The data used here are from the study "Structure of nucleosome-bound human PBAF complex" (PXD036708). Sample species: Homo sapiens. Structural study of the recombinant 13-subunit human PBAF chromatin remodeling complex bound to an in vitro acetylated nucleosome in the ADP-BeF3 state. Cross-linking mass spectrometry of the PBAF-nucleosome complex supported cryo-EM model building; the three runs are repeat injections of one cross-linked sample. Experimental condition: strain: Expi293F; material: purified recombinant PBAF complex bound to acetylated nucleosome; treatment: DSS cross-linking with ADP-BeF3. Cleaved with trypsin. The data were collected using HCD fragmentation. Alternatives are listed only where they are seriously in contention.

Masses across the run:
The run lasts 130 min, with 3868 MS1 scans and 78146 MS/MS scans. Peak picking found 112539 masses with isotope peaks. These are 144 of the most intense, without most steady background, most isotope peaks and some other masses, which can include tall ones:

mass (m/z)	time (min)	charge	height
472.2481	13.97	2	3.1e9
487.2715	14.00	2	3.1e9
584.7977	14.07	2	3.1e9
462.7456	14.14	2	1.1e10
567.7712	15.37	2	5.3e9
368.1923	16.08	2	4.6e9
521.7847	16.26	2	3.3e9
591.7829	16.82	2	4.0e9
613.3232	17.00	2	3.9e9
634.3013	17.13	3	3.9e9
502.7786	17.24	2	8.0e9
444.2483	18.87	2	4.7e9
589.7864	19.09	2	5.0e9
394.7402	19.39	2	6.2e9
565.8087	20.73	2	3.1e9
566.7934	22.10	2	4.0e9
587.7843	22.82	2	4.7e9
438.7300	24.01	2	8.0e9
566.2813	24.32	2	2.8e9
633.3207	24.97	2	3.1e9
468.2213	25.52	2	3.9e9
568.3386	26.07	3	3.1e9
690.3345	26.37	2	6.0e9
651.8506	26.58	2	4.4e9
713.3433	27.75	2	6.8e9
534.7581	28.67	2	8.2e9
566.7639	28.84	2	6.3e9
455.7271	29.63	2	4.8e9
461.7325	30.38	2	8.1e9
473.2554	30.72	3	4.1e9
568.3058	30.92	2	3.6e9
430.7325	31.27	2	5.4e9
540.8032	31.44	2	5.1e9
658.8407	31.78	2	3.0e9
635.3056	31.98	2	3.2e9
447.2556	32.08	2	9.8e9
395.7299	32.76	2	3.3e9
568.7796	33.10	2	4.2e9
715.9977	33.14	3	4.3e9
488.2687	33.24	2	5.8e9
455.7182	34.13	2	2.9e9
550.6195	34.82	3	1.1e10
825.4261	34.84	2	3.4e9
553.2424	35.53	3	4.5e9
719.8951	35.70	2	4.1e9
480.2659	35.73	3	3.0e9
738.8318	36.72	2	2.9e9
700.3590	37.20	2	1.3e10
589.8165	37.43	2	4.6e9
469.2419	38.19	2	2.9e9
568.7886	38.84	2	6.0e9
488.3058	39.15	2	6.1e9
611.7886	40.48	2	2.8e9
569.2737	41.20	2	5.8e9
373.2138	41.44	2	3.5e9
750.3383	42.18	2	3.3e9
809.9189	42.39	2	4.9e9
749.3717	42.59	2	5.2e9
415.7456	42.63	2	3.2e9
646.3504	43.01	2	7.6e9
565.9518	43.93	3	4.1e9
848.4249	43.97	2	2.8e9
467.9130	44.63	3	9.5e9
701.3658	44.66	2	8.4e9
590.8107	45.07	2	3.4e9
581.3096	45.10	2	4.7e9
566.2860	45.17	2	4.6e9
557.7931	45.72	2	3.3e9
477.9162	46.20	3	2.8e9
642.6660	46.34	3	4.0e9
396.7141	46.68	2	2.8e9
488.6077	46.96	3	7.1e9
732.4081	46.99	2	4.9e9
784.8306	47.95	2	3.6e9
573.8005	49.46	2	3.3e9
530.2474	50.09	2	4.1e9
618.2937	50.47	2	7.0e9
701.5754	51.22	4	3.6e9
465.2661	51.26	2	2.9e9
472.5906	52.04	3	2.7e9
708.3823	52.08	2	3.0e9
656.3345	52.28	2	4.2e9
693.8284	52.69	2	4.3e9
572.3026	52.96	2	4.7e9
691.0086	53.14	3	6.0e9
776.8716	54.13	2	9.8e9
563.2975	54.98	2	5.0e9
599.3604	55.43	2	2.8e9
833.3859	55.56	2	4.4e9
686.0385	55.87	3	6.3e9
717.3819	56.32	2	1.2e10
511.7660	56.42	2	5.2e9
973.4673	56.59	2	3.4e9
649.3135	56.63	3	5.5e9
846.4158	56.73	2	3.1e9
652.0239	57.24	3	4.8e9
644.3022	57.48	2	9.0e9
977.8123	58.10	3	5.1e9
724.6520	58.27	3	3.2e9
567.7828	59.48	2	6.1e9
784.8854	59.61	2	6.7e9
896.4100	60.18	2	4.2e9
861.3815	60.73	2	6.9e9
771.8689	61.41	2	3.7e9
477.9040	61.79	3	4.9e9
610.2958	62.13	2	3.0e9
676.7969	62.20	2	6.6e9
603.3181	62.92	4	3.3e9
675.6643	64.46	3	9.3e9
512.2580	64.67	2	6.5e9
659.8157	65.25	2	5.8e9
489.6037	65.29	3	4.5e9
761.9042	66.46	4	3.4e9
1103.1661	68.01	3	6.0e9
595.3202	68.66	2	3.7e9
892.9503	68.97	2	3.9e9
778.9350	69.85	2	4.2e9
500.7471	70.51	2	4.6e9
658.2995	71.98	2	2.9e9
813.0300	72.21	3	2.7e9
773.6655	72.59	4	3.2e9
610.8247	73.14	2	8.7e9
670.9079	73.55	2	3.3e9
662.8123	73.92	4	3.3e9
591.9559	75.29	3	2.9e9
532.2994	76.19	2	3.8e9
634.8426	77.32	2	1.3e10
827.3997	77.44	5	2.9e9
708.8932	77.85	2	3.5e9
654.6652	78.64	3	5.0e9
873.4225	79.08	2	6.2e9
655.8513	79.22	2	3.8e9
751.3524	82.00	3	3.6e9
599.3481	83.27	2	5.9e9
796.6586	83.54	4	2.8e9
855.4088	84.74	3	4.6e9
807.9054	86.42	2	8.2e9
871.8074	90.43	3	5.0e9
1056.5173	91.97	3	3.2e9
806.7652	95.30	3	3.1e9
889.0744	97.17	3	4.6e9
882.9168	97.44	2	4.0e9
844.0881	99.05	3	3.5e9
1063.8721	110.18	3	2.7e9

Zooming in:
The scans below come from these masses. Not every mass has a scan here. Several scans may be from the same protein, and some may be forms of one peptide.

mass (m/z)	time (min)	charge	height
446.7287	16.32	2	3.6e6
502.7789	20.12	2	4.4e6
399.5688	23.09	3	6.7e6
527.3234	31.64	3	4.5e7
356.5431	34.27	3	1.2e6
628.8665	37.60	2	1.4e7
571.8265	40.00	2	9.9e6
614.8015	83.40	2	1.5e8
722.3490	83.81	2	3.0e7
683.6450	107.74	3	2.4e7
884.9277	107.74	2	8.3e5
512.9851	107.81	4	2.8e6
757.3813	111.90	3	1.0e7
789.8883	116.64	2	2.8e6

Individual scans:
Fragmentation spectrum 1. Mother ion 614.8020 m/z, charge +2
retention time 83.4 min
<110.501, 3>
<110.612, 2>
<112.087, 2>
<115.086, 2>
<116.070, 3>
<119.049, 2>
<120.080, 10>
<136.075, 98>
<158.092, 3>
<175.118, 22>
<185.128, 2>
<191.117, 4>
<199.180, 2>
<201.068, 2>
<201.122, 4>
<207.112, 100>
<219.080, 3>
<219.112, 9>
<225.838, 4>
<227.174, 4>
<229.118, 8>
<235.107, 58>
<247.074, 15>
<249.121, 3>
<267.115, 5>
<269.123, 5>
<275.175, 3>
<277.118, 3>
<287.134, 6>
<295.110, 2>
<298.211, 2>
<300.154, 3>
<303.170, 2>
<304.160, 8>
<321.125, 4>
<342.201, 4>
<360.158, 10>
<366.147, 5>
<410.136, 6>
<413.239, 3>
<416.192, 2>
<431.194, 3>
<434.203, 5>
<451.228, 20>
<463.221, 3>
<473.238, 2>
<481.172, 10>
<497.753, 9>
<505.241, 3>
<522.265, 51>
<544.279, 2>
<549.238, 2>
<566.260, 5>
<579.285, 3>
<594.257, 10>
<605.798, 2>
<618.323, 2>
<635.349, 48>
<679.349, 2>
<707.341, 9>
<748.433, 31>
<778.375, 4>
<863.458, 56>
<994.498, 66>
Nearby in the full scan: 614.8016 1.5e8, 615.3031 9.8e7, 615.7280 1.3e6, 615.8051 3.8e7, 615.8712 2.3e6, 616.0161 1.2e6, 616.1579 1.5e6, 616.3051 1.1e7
Leading candidate: AYMDLLAFER (confidence 99%)
Protein: SWI/SNF-related matrix-associated actin-dependent regulator of chromatin subfamily D member 1 (SMARCD1, Q96GM5) (or a close relative)
Interpreted peaks: immonium R-NH3 (112.087); immonium F (120.080); immonium Y (136.075); y1-NH3 (158.092); y1 (175.118); int(LA) (185.128); int(AF-CO) (191.117); int(LL-CO) (199.180); int(DL-CO) (201.122); a2 (207.112); int(MD-CO) (219.080); int(AF) (219.112); int(LL) (227.174); int(DL) (229.118); b2 (235.107); int(MD) (247.074); int(FE-CO) (249.121); int(YM-CO) (267.115); int(FE) (277.118); y2-NH3 (287.134); int(YM) (295.110); int(LLA) (298.211); y2 (304.160); int(DLL) (342.201); int(MDL) (360.158); b3 (366.147); int(YMD) (410.136); int(DLLA) (413.239); y3-NH3 (434.203); y3 (451.228); int(MDLL) (473.238); b4 (481.172); y8^2 (497.753); y4-NH3 (505.241); y4 (522.265); a5 (566.260); y9^2 (579.285); b5 (594.257); parent-H2O^2 (605.798); y5-NH3 (618.323); y5 (635.349); a6 (679.349); b6 (707.341); y6 (748.433); b7 (778.375); y7 (863.458); y8 (994.498)

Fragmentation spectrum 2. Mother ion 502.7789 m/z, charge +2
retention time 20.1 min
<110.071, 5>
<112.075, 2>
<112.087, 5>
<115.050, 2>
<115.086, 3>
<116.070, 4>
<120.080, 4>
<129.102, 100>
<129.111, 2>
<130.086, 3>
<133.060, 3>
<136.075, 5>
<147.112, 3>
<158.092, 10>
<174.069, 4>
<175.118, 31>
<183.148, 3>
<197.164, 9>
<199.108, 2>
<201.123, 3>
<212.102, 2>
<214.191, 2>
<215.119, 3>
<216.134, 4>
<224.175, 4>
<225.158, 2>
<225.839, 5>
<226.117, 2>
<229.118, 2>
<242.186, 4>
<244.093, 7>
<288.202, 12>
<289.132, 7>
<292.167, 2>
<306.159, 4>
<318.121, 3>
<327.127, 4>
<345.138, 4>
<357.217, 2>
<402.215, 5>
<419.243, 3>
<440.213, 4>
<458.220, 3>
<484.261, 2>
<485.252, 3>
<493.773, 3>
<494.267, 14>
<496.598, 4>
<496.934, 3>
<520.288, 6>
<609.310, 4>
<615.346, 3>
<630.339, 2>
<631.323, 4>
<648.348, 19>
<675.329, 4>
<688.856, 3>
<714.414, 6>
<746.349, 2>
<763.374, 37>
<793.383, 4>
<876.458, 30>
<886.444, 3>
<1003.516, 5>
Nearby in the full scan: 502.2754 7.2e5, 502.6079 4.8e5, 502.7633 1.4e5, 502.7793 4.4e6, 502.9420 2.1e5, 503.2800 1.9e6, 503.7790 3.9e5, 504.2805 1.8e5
Leading candidate: KLDQTIMR (confidence 99%)
Protein: SWI/SNF-related matrix-associated actin-dependent regulator of chromatin subfamily D member 1 (SMARCD1, Q96GM5) (or a close relative)
Interpreted peaks: immonium R-NH3 (112.087); immonium R (129.111); y1-NH3 (158.092); y1 (175.118); int(LD-CO) (201.123); a2 (214.191); b2-H2O (224.175); b2-NH3 (225.158); int(LD) (229.118); b2 (242.186); int(DQ) (244.093); y2-NH3 (289.132); y2 (306.159); int(DQT-H2O) (327.127); int(DQT) (345.138); b3 (357.217); y3-NH3 (402.215); y3 (419.243); int(LDQT) (458.220); parent-H2O^2 (493.773); parent-NH3^2 (494.267); y4 (520.288); y5-H2O (630.339); y5-NH3 (631.323); y5 (648.348); y6-NH3 (746.349); y6 (763.374); y7 (876.458)

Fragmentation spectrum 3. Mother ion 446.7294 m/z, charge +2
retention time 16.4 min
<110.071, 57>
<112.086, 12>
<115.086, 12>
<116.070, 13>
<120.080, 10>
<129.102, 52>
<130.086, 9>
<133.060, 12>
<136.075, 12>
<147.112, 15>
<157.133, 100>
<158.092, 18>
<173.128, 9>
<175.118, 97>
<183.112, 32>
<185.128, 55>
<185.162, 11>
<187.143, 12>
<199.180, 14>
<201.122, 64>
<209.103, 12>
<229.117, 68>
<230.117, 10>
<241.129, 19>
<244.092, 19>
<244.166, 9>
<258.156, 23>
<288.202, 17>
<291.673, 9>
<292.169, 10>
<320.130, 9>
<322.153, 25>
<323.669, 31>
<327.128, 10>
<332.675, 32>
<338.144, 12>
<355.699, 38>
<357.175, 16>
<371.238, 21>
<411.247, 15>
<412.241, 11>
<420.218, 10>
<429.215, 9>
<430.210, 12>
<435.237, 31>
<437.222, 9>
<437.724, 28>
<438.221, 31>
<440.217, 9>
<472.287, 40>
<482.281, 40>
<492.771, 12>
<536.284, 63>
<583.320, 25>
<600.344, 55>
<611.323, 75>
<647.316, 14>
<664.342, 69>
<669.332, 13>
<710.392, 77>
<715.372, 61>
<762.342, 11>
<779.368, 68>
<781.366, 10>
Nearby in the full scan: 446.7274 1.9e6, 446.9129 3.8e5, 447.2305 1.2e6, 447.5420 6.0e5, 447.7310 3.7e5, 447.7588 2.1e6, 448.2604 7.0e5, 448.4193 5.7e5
Leading candidate: LDQTIM(+15.99)R (confidence 99%)
Protein: SWI/SNF-related matrix-associated actin-dependent regulator of chromatin subfamily D member 1 (SMARCD1, Q96GM5) (or a close relative)
Interpreted peaks: immonium R-NH3 (112.086); y1-NH3 (158.092); y1 (175.118); a2 (201.122); b2 (229.117); y2-CH4SO (258.156); y2 (322.153); y5-H2O^2 (323.669); y5^2 (332.675); b3 (357.175); y3-CH4SO (371.238); y3 (435.237); parent-H2O^2 (437.724); parent-NH3^2 (438.221); b4-H2O (440.217); y4-CH4SO (472.287); y4 (536.284); y5-CH4SO (600.344); y5-NH3 (647.316); y5 (664.342); y6-CH4SO (715.372); y6-NH3 (762.342); y6 (779.368)

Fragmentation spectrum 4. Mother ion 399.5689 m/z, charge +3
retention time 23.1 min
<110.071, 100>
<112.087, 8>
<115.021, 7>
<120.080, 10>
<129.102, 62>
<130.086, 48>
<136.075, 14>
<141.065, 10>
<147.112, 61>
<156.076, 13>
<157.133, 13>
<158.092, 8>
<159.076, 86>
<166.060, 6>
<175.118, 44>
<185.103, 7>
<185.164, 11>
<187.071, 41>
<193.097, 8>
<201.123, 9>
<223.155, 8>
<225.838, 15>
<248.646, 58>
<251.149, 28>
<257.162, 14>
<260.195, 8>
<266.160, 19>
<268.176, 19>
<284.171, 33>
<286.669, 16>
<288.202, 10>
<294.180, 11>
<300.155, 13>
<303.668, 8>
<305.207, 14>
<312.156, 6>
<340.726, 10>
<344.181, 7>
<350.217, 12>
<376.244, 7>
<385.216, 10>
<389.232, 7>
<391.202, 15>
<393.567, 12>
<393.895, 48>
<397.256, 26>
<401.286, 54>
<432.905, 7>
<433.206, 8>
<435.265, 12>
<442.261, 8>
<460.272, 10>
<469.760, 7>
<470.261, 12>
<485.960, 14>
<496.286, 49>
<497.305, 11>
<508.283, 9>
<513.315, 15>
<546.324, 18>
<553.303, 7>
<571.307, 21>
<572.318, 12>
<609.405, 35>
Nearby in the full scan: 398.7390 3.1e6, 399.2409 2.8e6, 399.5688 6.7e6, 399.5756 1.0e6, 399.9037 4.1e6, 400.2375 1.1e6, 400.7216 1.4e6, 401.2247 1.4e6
Leading candidate: KRLDIQ(-17.03)EALK (confidence 50%); else none of these (confidence 50%)
Protein: SWI/SNF-related matrix-associated actin-dependent regulator of chromatin subfamily D member 1 (SMARCD1, Q96GM5), if the peptide is right
Interpreted peaks: immonium R-NH3 (112.087); y1-H2O (129.102); y1-NH3 (130.086); y1 (147.112); b4-NH3^2 (248.646); b4^2 (257.162); y2 (260.195); b2-NH3 (268.176); int(RLD) (385.216); y7-H2O^2 (391.202); parent-H2O^3 (393.567); parent-NH3^3 (393.895); y4-H2O (442.261); y4 (460.272); b4-NH3 (496.286); b4 (513.315); y5-H2O (553.303); y5 (571.307)

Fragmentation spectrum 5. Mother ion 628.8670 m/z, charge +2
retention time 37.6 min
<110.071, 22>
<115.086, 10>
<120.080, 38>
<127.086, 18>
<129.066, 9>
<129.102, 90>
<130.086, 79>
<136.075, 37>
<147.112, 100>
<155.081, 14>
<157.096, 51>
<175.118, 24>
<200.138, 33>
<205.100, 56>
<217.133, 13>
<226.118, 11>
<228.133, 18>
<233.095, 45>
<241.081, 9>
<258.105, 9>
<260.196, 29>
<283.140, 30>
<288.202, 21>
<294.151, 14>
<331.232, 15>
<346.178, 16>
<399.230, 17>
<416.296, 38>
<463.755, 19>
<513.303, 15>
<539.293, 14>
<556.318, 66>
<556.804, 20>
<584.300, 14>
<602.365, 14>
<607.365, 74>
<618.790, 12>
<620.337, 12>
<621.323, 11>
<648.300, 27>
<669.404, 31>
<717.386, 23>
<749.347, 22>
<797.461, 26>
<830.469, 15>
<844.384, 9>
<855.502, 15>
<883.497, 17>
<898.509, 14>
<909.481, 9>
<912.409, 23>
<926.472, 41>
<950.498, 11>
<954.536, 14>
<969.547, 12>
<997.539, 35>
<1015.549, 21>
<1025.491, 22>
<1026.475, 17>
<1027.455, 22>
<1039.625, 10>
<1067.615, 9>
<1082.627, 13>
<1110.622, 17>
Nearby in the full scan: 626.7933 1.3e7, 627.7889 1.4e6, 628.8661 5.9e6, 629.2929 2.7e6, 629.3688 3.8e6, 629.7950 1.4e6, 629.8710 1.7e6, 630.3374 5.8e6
Leading candidate: K(+43.01)RLDIQEALK (confidence 70%); else (+43.01)-KRLDIQEALK (confidence 15%); else none of these (confidence 15%)
Positional isomers that this scan does not fully resolve.
Protein: SWI/SNF-related matrix-associated actin-dependent regulator of chromatin subfamily D member 1 (SMARCD1, Q96GM5)
Interpreted peaks (first sequence): y1-H2O (129.102); y1-NH3 (130.086); y1 (147.112); y2 (260.196); y3 (331.232); b6^2 (399.230); b7^2 (463.755); b4-NH3 (539.293); b4 (556.318); b5 (669.404); b6 (797.461); b7-NH3 (909.481); a8 (969.547); b8 (997.539); y9-H2O (1067.615); a9 (1082.627); b9 (1110.622)

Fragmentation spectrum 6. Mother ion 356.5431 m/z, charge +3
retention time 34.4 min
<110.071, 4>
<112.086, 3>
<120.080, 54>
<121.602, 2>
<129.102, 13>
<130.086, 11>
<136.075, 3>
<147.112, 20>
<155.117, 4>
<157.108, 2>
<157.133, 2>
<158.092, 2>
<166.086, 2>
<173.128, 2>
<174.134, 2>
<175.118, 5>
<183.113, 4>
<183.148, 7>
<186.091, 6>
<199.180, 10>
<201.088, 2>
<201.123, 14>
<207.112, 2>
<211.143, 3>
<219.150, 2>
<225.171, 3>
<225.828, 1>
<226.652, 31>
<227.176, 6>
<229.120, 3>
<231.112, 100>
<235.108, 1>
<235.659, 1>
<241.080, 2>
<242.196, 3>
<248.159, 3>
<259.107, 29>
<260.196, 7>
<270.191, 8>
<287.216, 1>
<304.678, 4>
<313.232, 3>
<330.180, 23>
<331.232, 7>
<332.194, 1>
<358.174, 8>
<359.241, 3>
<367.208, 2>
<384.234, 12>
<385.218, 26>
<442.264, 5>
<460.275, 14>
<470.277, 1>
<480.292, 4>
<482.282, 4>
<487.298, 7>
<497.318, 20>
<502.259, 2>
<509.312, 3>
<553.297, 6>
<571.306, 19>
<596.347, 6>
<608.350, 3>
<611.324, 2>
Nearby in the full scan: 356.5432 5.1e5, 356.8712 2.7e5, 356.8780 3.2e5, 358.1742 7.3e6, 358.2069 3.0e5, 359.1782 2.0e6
Leading candidate: RLD(-18.01)IQEALK (confidence 65%); else none of these (confidence 35%)
Protein: SWI/SNF-related matrix-associated actin-dependent regulator of chromatin subfamily D member 1 (SMARCD1, Q96GM5), if the peptide is right
Interpreted peaks: immonium R-NH3 (112.086); y1-H2O (129.102); y1-NH3 (130.086); y1 (147.112); a2 (242.196); y2 (260.196); b2 (270.191); b5^2 (304.678); y3 (331.232); b3 (367.208); y4-H2O (442.264); y4 (460.275); b4 (480.292); y5-NH3 (571.306); b5 (608.350)

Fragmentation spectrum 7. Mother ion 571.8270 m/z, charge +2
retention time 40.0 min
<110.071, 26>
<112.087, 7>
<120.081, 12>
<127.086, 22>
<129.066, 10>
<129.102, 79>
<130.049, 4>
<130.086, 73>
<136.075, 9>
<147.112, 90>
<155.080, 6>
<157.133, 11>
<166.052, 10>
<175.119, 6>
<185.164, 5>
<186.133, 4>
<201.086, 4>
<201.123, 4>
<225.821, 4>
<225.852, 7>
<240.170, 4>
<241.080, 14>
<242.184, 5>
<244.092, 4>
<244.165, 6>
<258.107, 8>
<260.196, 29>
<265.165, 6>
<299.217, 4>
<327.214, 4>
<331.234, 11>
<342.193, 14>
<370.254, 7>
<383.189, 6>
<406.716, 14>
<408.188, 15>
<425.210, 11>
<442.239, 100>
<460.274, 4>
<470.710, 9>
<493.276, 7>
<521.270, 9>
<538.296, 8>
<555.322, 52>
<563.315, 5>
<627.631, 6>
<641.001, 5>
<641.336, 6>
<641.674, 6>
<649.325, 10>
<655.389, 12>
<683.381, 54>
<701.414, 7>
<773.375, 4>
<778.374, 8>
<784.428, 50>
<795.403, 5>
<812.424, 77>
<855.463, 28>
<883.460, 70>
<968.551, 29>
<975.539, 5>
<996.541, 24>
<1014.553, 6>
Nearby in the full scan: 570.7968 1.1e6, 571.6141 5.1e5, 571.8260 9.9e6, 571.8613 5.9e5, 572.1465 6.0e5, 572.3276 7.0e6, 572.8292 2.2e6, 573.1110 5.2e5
Leading candidate: (+57.02)-RLDIQEALK (confidence 70%); else none of these (confidence 30%)
Protein: SWI/SNF-related matrix-associated actin-dependent regulator of chromatin subfamily D member 1 (SMARCD1, Q96GM5), if the peptide is right
Interpreted peaks: immonium R-NH3 (112.087); y1-H2O (129.102); y1-NH3 (130.086); y1 (147.112); a1 (186.133); int(EA) (201.086); y2-H2O (242.184); int(QE) (258.107); y2 (260.196); a2 (299.217); b2 (327.214); y3 (331.234); b5^2 (342.193); b6^2 (406.716); b3-NH3 (425.210); b3 (442.239); y4 (460.274); b4-NH3 (538.296); b4 (555.322); parent-NH3^2 (563.315); a5 (655.389); b5 (683.381); y6 (701.414); a6 (784.428); b6-NH3 (795.403); b6 (812.424); a7 (855.463); b7 (883.460); a8 (968.551); b8 (996.541)

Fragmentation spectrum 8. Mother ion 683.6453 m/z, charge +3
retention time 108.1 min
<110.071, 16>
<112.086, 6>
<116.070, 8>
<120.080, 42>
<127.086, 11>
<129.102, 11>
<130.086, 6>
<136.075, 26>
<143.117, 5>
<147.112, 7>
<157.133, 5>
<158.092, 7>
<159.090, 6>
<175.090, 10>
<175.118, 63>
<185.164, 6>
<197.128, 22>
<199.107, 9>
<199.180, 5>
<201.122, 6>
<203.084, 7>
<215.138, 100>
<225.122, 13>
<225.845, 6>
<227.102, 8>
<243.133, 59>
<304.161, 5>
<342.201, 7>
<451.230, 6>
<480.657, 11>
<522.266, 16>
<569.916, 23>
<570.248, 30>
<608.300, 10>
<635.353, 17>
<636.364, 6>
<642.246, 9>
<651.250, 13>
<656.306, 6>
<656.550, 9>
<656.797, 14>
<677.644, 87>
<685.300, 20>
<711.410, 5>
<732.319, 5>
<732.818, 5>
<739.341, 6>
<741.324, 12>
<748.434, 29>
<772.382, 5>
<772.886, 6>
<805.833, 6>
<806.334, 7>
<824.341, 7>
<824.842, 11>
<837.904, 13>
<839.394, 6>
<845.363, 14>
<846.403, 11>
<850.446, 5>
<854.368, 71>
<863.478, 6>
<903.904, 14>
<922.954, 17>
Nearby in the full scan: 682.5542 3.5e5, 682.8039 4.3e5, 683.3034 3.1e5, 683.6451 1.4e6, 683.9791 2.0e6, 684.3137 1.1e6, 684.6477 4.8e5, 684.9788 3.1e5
Against scan 1, the neutral mass is about 820.32 Da heavier. The peaks in common include that scan's y1, y2, y3, y4, y5 and y6.
Leading candidate: ELVPESQAYMDLLAFER plus a calcium ion in place of two protons (+37.947 Da), site not determined (confidence 90%)
Protein: SWI/SNF-related matrix-associated actin-dependent regulator of chromatin subfamily D member 1 (SMARCD1, Q96GM5) (or a close relative)
Interpreted peaks: immonium R-NH3 (112.086); immonium F (120.080); immonium Y (136.075); y1-NH3 (158.092); y1 (175.118); int(VP) (197.128); a2 (215.138); b2-H2O (225.122); b2 (243.133); y2 (304.161); b3 (342.201); y3 (451.230); y4 (522.266); y14^3 (569.916); y14^3 M+1 (570.248); y5 (635.353); parent-H2O^3 (677.644); y6 (748.434); y14-H2O^2 (845.363); y14^2 (854.368); y15^2 (903.904)

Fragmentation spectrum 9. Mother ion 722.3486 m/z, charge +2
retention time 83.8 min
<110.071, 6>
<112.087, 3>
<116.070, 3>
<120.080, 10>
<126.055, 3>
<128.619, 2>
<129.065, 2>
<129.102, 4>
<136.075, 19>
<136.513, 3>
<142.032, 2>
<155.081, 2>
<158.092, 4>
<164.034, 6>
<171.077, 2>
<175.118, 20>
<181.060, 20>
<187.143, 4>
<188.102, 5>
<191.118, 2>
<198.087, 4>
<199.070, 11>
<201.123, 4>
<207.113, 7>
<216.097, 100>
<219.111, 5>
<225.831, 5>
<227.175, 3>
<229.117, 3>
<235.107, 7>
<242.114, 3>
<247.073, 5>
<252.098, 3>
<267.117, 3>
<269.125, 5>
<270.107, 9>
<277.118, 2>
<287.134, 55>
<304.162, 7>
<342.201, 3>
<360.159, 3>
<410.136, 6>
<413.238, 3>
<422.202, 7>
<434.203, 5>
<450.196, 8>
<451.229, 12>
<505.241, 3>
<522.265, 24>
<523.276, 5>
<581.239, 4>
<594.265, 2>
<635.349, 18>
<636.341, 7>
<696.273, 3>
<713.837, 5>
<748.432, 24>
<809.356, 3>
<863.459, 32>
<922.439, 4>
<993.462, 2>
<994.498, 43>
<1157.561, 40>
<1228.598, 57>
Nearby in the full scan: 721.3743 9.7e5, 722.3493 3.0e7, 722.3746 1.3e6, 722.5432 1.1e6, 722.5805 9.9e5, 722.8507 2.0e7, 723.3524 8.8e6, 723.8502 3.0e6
Against scan 1, this peptide measures about 215.09 Da heavier. Recurring here: that scan's y1, y2, y3, y4, y5, y6, y7 and y8. Shifted by that mass: that scan's b2 to 450.196 (b4 here), b3 to 581.239 (b5 here), b6 to 922.439 (b8 here), b7 to 993.462 (b9 here).
Leading candidate: SQAYMDLLAFER (confidence 99%)
Protein: SWI/SNF-related matrix-associated actin-dependent regulator of chromatin subfamily D member 1 (SMARCD1, Q96GM5) (or a close relative)
Interpreted peaks: immonium R-NH3 (112.087); immonium F (120.080); immonium Y (136.075); y1-NH3 (158.092); y1 (175.118); a2 (188.102); int(AF-CO) (191.118); b2-H2O (198.087); b2-NH3 (199.070); int(DL-CO) (201.123); int(AY-CO) (207.113); b2 (216.097); int(AF) (219.111); int(LL) (227.175); int(DL) (229.117); int(AY) (235.107); int(MD) (247.073); b3-H2O (269.125); b3-NH3 (270.107); int(FE) (277.118); b3 (287.134); y2 (304.162); int(DLL) (342.201); int(MDL) (360.159); int(YMD) (410.136); int(DLLA) (413.238); a4 (422.202); y3-NH3 (434.203); b4 (450.196); y3 (451.229); y4-NH3 (505.241); y4 (522.265); b5 (581.239); y5 (635.349); parent-NH3^2 (713.837); y6 (748.432); y7 (863.459); b8 (922.439); b9 (993.462); y8 (994.498); y9 (1157.561); y10 (1228.598)

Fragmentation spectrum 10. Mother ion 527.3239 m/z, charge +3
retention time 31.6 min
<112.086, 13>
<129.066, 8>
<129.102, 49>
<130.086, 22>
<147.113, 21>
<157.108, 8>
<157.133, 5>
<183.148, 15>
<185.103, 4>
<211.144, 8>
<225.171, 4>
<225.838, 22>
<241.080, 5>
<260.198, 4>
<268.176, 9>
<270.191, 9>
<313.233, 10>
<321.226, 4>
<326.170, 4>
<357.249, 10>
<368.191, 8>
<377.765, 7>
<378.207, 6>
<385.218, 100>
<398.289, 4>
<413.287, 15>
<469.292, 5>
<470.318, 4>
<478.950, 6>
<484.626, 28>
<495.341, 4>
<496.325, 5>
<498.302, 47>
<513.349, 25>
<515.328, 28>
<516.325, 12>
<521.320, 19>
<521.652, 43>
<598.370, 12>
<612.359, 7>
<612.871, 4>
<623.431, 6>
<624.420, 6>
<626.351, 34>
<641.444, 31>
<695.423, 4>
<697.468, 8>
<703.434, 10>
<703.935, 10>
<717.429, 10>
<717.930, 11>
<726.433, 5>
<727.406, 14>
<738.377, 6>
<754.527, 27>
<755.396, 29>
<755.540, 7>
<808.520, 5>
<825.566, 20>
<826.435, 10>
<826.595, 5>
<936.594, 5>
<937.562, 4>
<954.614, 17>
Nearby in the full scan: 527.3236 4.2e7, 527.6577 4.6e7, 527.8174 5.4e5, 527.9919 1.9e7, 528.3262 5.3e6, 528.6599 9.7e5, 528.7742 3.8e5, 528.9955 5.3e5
Leading candidate: RLDIQEALKRPIK (confidence 99%)
Protein: SWI/SNF-related matrix-associated actin-dependent regulator of chromatin subfamily D member 1 (SMARCD1, Q96GM5)
Interpreted peaks: immonium R-NH3 (112.086); y1-H2O (129.102); y1-NH3 (130.086); y1 (147.113); int(PI-CO) (183.148); int(PI) (211.144); y2 (260.198); b2 (270.191); y5^2 (321.226); y3 (357.249); b3-NH3 (368.191); y6^2 (377.765); b6^2 (378.207); b3 (385.218); int(LKR) (398.289); y7^2 (413.287); y8-NH3^2 (469.292); y4-H2O (495.341); y4-NH3 (496.325); b4 (498.302); y4 (513.349); parent-H2O^3 (521.320); parent-NH3^3 (521.652); y10^2 (598.370); b10^2 (612.359); y5-NH3 (624.420); b5 (626.351); y5 (641.444); y12-H2O^2 (703.434); y12-H2O^2 M+1 (703.935); b12^2 (717.429); b12^2 M+1 (717.930); a6 (727.406); b6-NH3 (738.377); y6 (754.527); b6 (755.396); y7 (825.566); b7 (826.435); y8-H2O (936.594); y8 (954.614)

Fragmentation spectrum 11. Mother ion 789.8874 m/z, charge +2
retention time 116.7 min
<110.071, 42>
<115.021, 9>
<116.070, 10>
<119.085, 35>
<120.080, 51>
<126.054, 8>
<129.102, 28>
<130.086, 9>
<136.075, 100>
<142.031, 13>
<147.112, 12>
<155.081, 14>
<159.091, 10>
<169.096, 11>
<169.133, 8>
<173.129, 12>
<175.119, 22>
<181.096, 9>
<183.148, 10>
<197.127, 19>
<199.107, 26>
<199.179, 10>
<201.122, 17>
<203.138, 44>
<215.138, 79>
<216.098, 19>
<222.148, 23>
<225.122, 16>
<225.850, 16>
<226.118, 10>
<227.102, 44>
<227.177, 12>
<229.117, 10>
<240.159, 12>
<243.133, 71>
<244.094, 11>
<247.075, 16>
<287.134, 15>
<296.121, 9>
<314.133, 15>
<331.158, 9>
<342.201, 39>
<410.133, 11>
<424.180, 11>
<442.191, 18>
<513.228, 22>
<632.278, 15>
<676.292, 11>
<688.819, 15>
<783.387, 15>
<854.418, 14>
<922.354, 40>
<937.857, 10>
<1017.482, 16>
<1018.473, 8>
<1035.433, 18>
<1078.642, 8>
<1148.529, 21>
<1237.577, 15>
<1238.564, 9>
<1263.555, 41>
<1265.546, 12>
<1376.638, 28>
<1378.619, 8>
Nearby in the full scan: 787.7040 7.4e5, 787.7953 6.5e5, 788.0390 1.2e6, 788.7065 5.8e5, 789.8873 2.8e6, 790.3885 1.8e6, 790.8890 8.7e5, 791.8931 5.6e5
Leading candidate: ELVPESQAYMDLLA (confidence 99%)
Protein: SWI/SNF-related matrix-associated actin-dependent regulator of chromatin subfamily D member 1 (SMARCD1, Q96GM5) (or a close relative)
Interpreted peaks: immonium Y (136.075); y2 (203.138); a2 (215.138); b2-H2O (225.122); b2 (243.133); int(SQA) (287.134); int(PES-H2O) (296.121); int(PES) (314.133); b3 (342.201); int(PESQ) (442.191); int(PESQA) (513.228); int(PESQAY) (676.292); b7 (783.387); b8 (854.418); b9 (1017.482); b10 (1148.529); y11 (1237.577); b11 (1263.555); b12 (1376.638)

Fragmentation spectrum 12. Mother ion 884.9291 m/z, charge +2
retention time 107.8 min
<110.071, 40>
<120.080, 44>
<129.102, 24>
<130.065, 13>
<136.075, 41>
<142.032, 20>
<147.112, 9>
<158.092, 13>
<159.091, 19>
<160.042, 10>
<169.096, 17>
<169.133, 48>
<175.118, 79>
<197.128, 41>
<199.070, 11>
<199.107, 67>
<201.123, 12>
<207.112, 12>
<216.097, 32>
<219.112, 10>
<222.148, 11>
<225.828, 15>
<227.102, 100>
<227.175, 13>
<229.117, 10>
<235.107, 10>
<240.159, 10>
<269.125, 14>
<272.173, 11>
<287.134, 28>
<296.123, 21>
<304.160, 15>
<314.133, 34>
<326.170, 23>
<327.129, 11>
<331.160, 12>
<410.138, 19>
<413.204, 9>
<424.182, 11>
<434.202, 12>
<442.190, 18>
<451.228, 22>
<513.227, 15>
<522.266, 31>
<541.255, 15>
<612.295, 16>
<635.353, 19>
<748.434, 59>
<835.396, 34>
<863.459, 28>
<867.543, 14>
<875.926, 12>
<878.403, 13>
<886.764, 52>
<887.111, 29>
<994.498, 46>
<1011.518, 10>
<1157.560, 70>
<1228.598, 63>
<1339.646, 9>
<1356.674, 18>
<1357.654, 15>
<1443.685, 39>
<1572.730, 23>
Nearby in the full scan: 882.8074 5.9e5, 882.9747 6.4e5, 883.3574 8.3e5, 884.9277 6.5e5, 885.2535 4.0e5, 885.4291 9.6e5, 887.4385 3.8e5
Against scan 9, this peptide measures about 325.16 Da heavier. The peaks in common include scan 9's y3, y4, y5, y6, y7, y8, y9 and y10. Moved by the same mass: scan 9's b2 to 541.255 (b5 here), b3 to 612.295 (b6 here).
Leading candidate: VPESQAYMDLLAFER (confidence 99%)
Protein: SWI/SNF-related matrix-associated actin-dependent regulator of chromatin subfamily D member 1 (SMARCD1, Q96GM5) (or a close relative)
Interpreted peaks: immonium F (120.080); immonium Y (136.075); y1-NH3 (158.092); a2 (169.133); y1 (175.118); b2 (197.128); int(PE-CO) (199.107); int(DL-CO) (201.123); int(AY-CO) (207.112); int(SQ) (216.097); int(AF) (219.112); int(PE) (227.102); int(LL) (227.175); int(DL) (229.117); int(AY) (235.107); y2-NH3 (287.134); int(PES-H2O) (296.123); y2 (304.160); int(PES) (314.133); b3 (326.170); int(YMD) (410.138); b4 (413.204); y3-NH3 (434.202); int(PESQ) (442.190); y3 (451.228); int(PESQA) (513.227); y4 (522.266); b5 (541.255); b6 (612.295); y5 (635.353); y6 (748.434); y14^2 (835.396); y7 (863.459); parent-H2O^2 (875.926); y8 (994.498); y9 (1157.560); y10 (1228.598); y12 (1443.685); y13 (1572.730)

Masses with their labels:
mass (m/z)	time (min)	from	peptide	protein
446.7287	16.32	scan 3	LDQTIM(+15.99)R	SMARCD1 (or a close relative)
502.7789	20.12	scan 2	KLDQTIMR	SMARCD1 (or a close relative)
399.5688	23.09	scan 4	KRLDIQ(-17.03)EALK (uncertain)	SMARCD1, if the peptide is right
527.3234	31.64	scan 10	RLDIQEALKRPIK	SMARCD1
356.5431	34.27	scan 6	RLD(-18.01)IQEALK (uncertain)	SMARCD1, if the peptide is right
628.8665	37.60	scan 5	K(+43.01)RLDIQEALK (site uncertain)	SMARCD1
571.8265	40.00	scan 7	(+57.02)-RLDIQEALK (uncertain)	SMARCD1, if the peptide is right
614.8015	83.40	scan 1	AYMDLLAFER	SMARCD1 (or a close relative)
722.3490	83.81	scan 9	SQAYMDLLAFER	SMARCD1 (or a close relative)
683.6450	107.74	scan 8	ELVPESQAYMDLLAFER plus a calcium ion in place of two protons (+37.947 Da), site not determined	SMARCD1 (or a close relative)
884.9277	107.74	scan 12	VPESQAYMDLLAFER	SMARCD1 (or a close relative)
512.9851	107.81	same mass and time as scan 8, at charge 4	ELVPESQAYMDLLAFER with a calcium ion in place of two protons (+37.947 Da); the site is not settled	SMARCD1 (or a close relative)
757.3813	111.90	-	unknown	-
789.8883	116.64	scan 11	ELVPESQAYMDLLA	SMARCD1 (or a close relative)

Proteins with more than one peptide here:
- Scans 1, 2, 3, 5, 8, 9, 10, 11 and 12: 9 peptides of SWI/SNF-related matrix-associated actin-dependent regulator of chromatin subfamily D member 1 (SMARCD1, Q96GM5). These scans cover residues 139-177 of its 515 residues. 7 of the peptides could also come from a close relative. Scans 4, 6 and 7 may belong here too.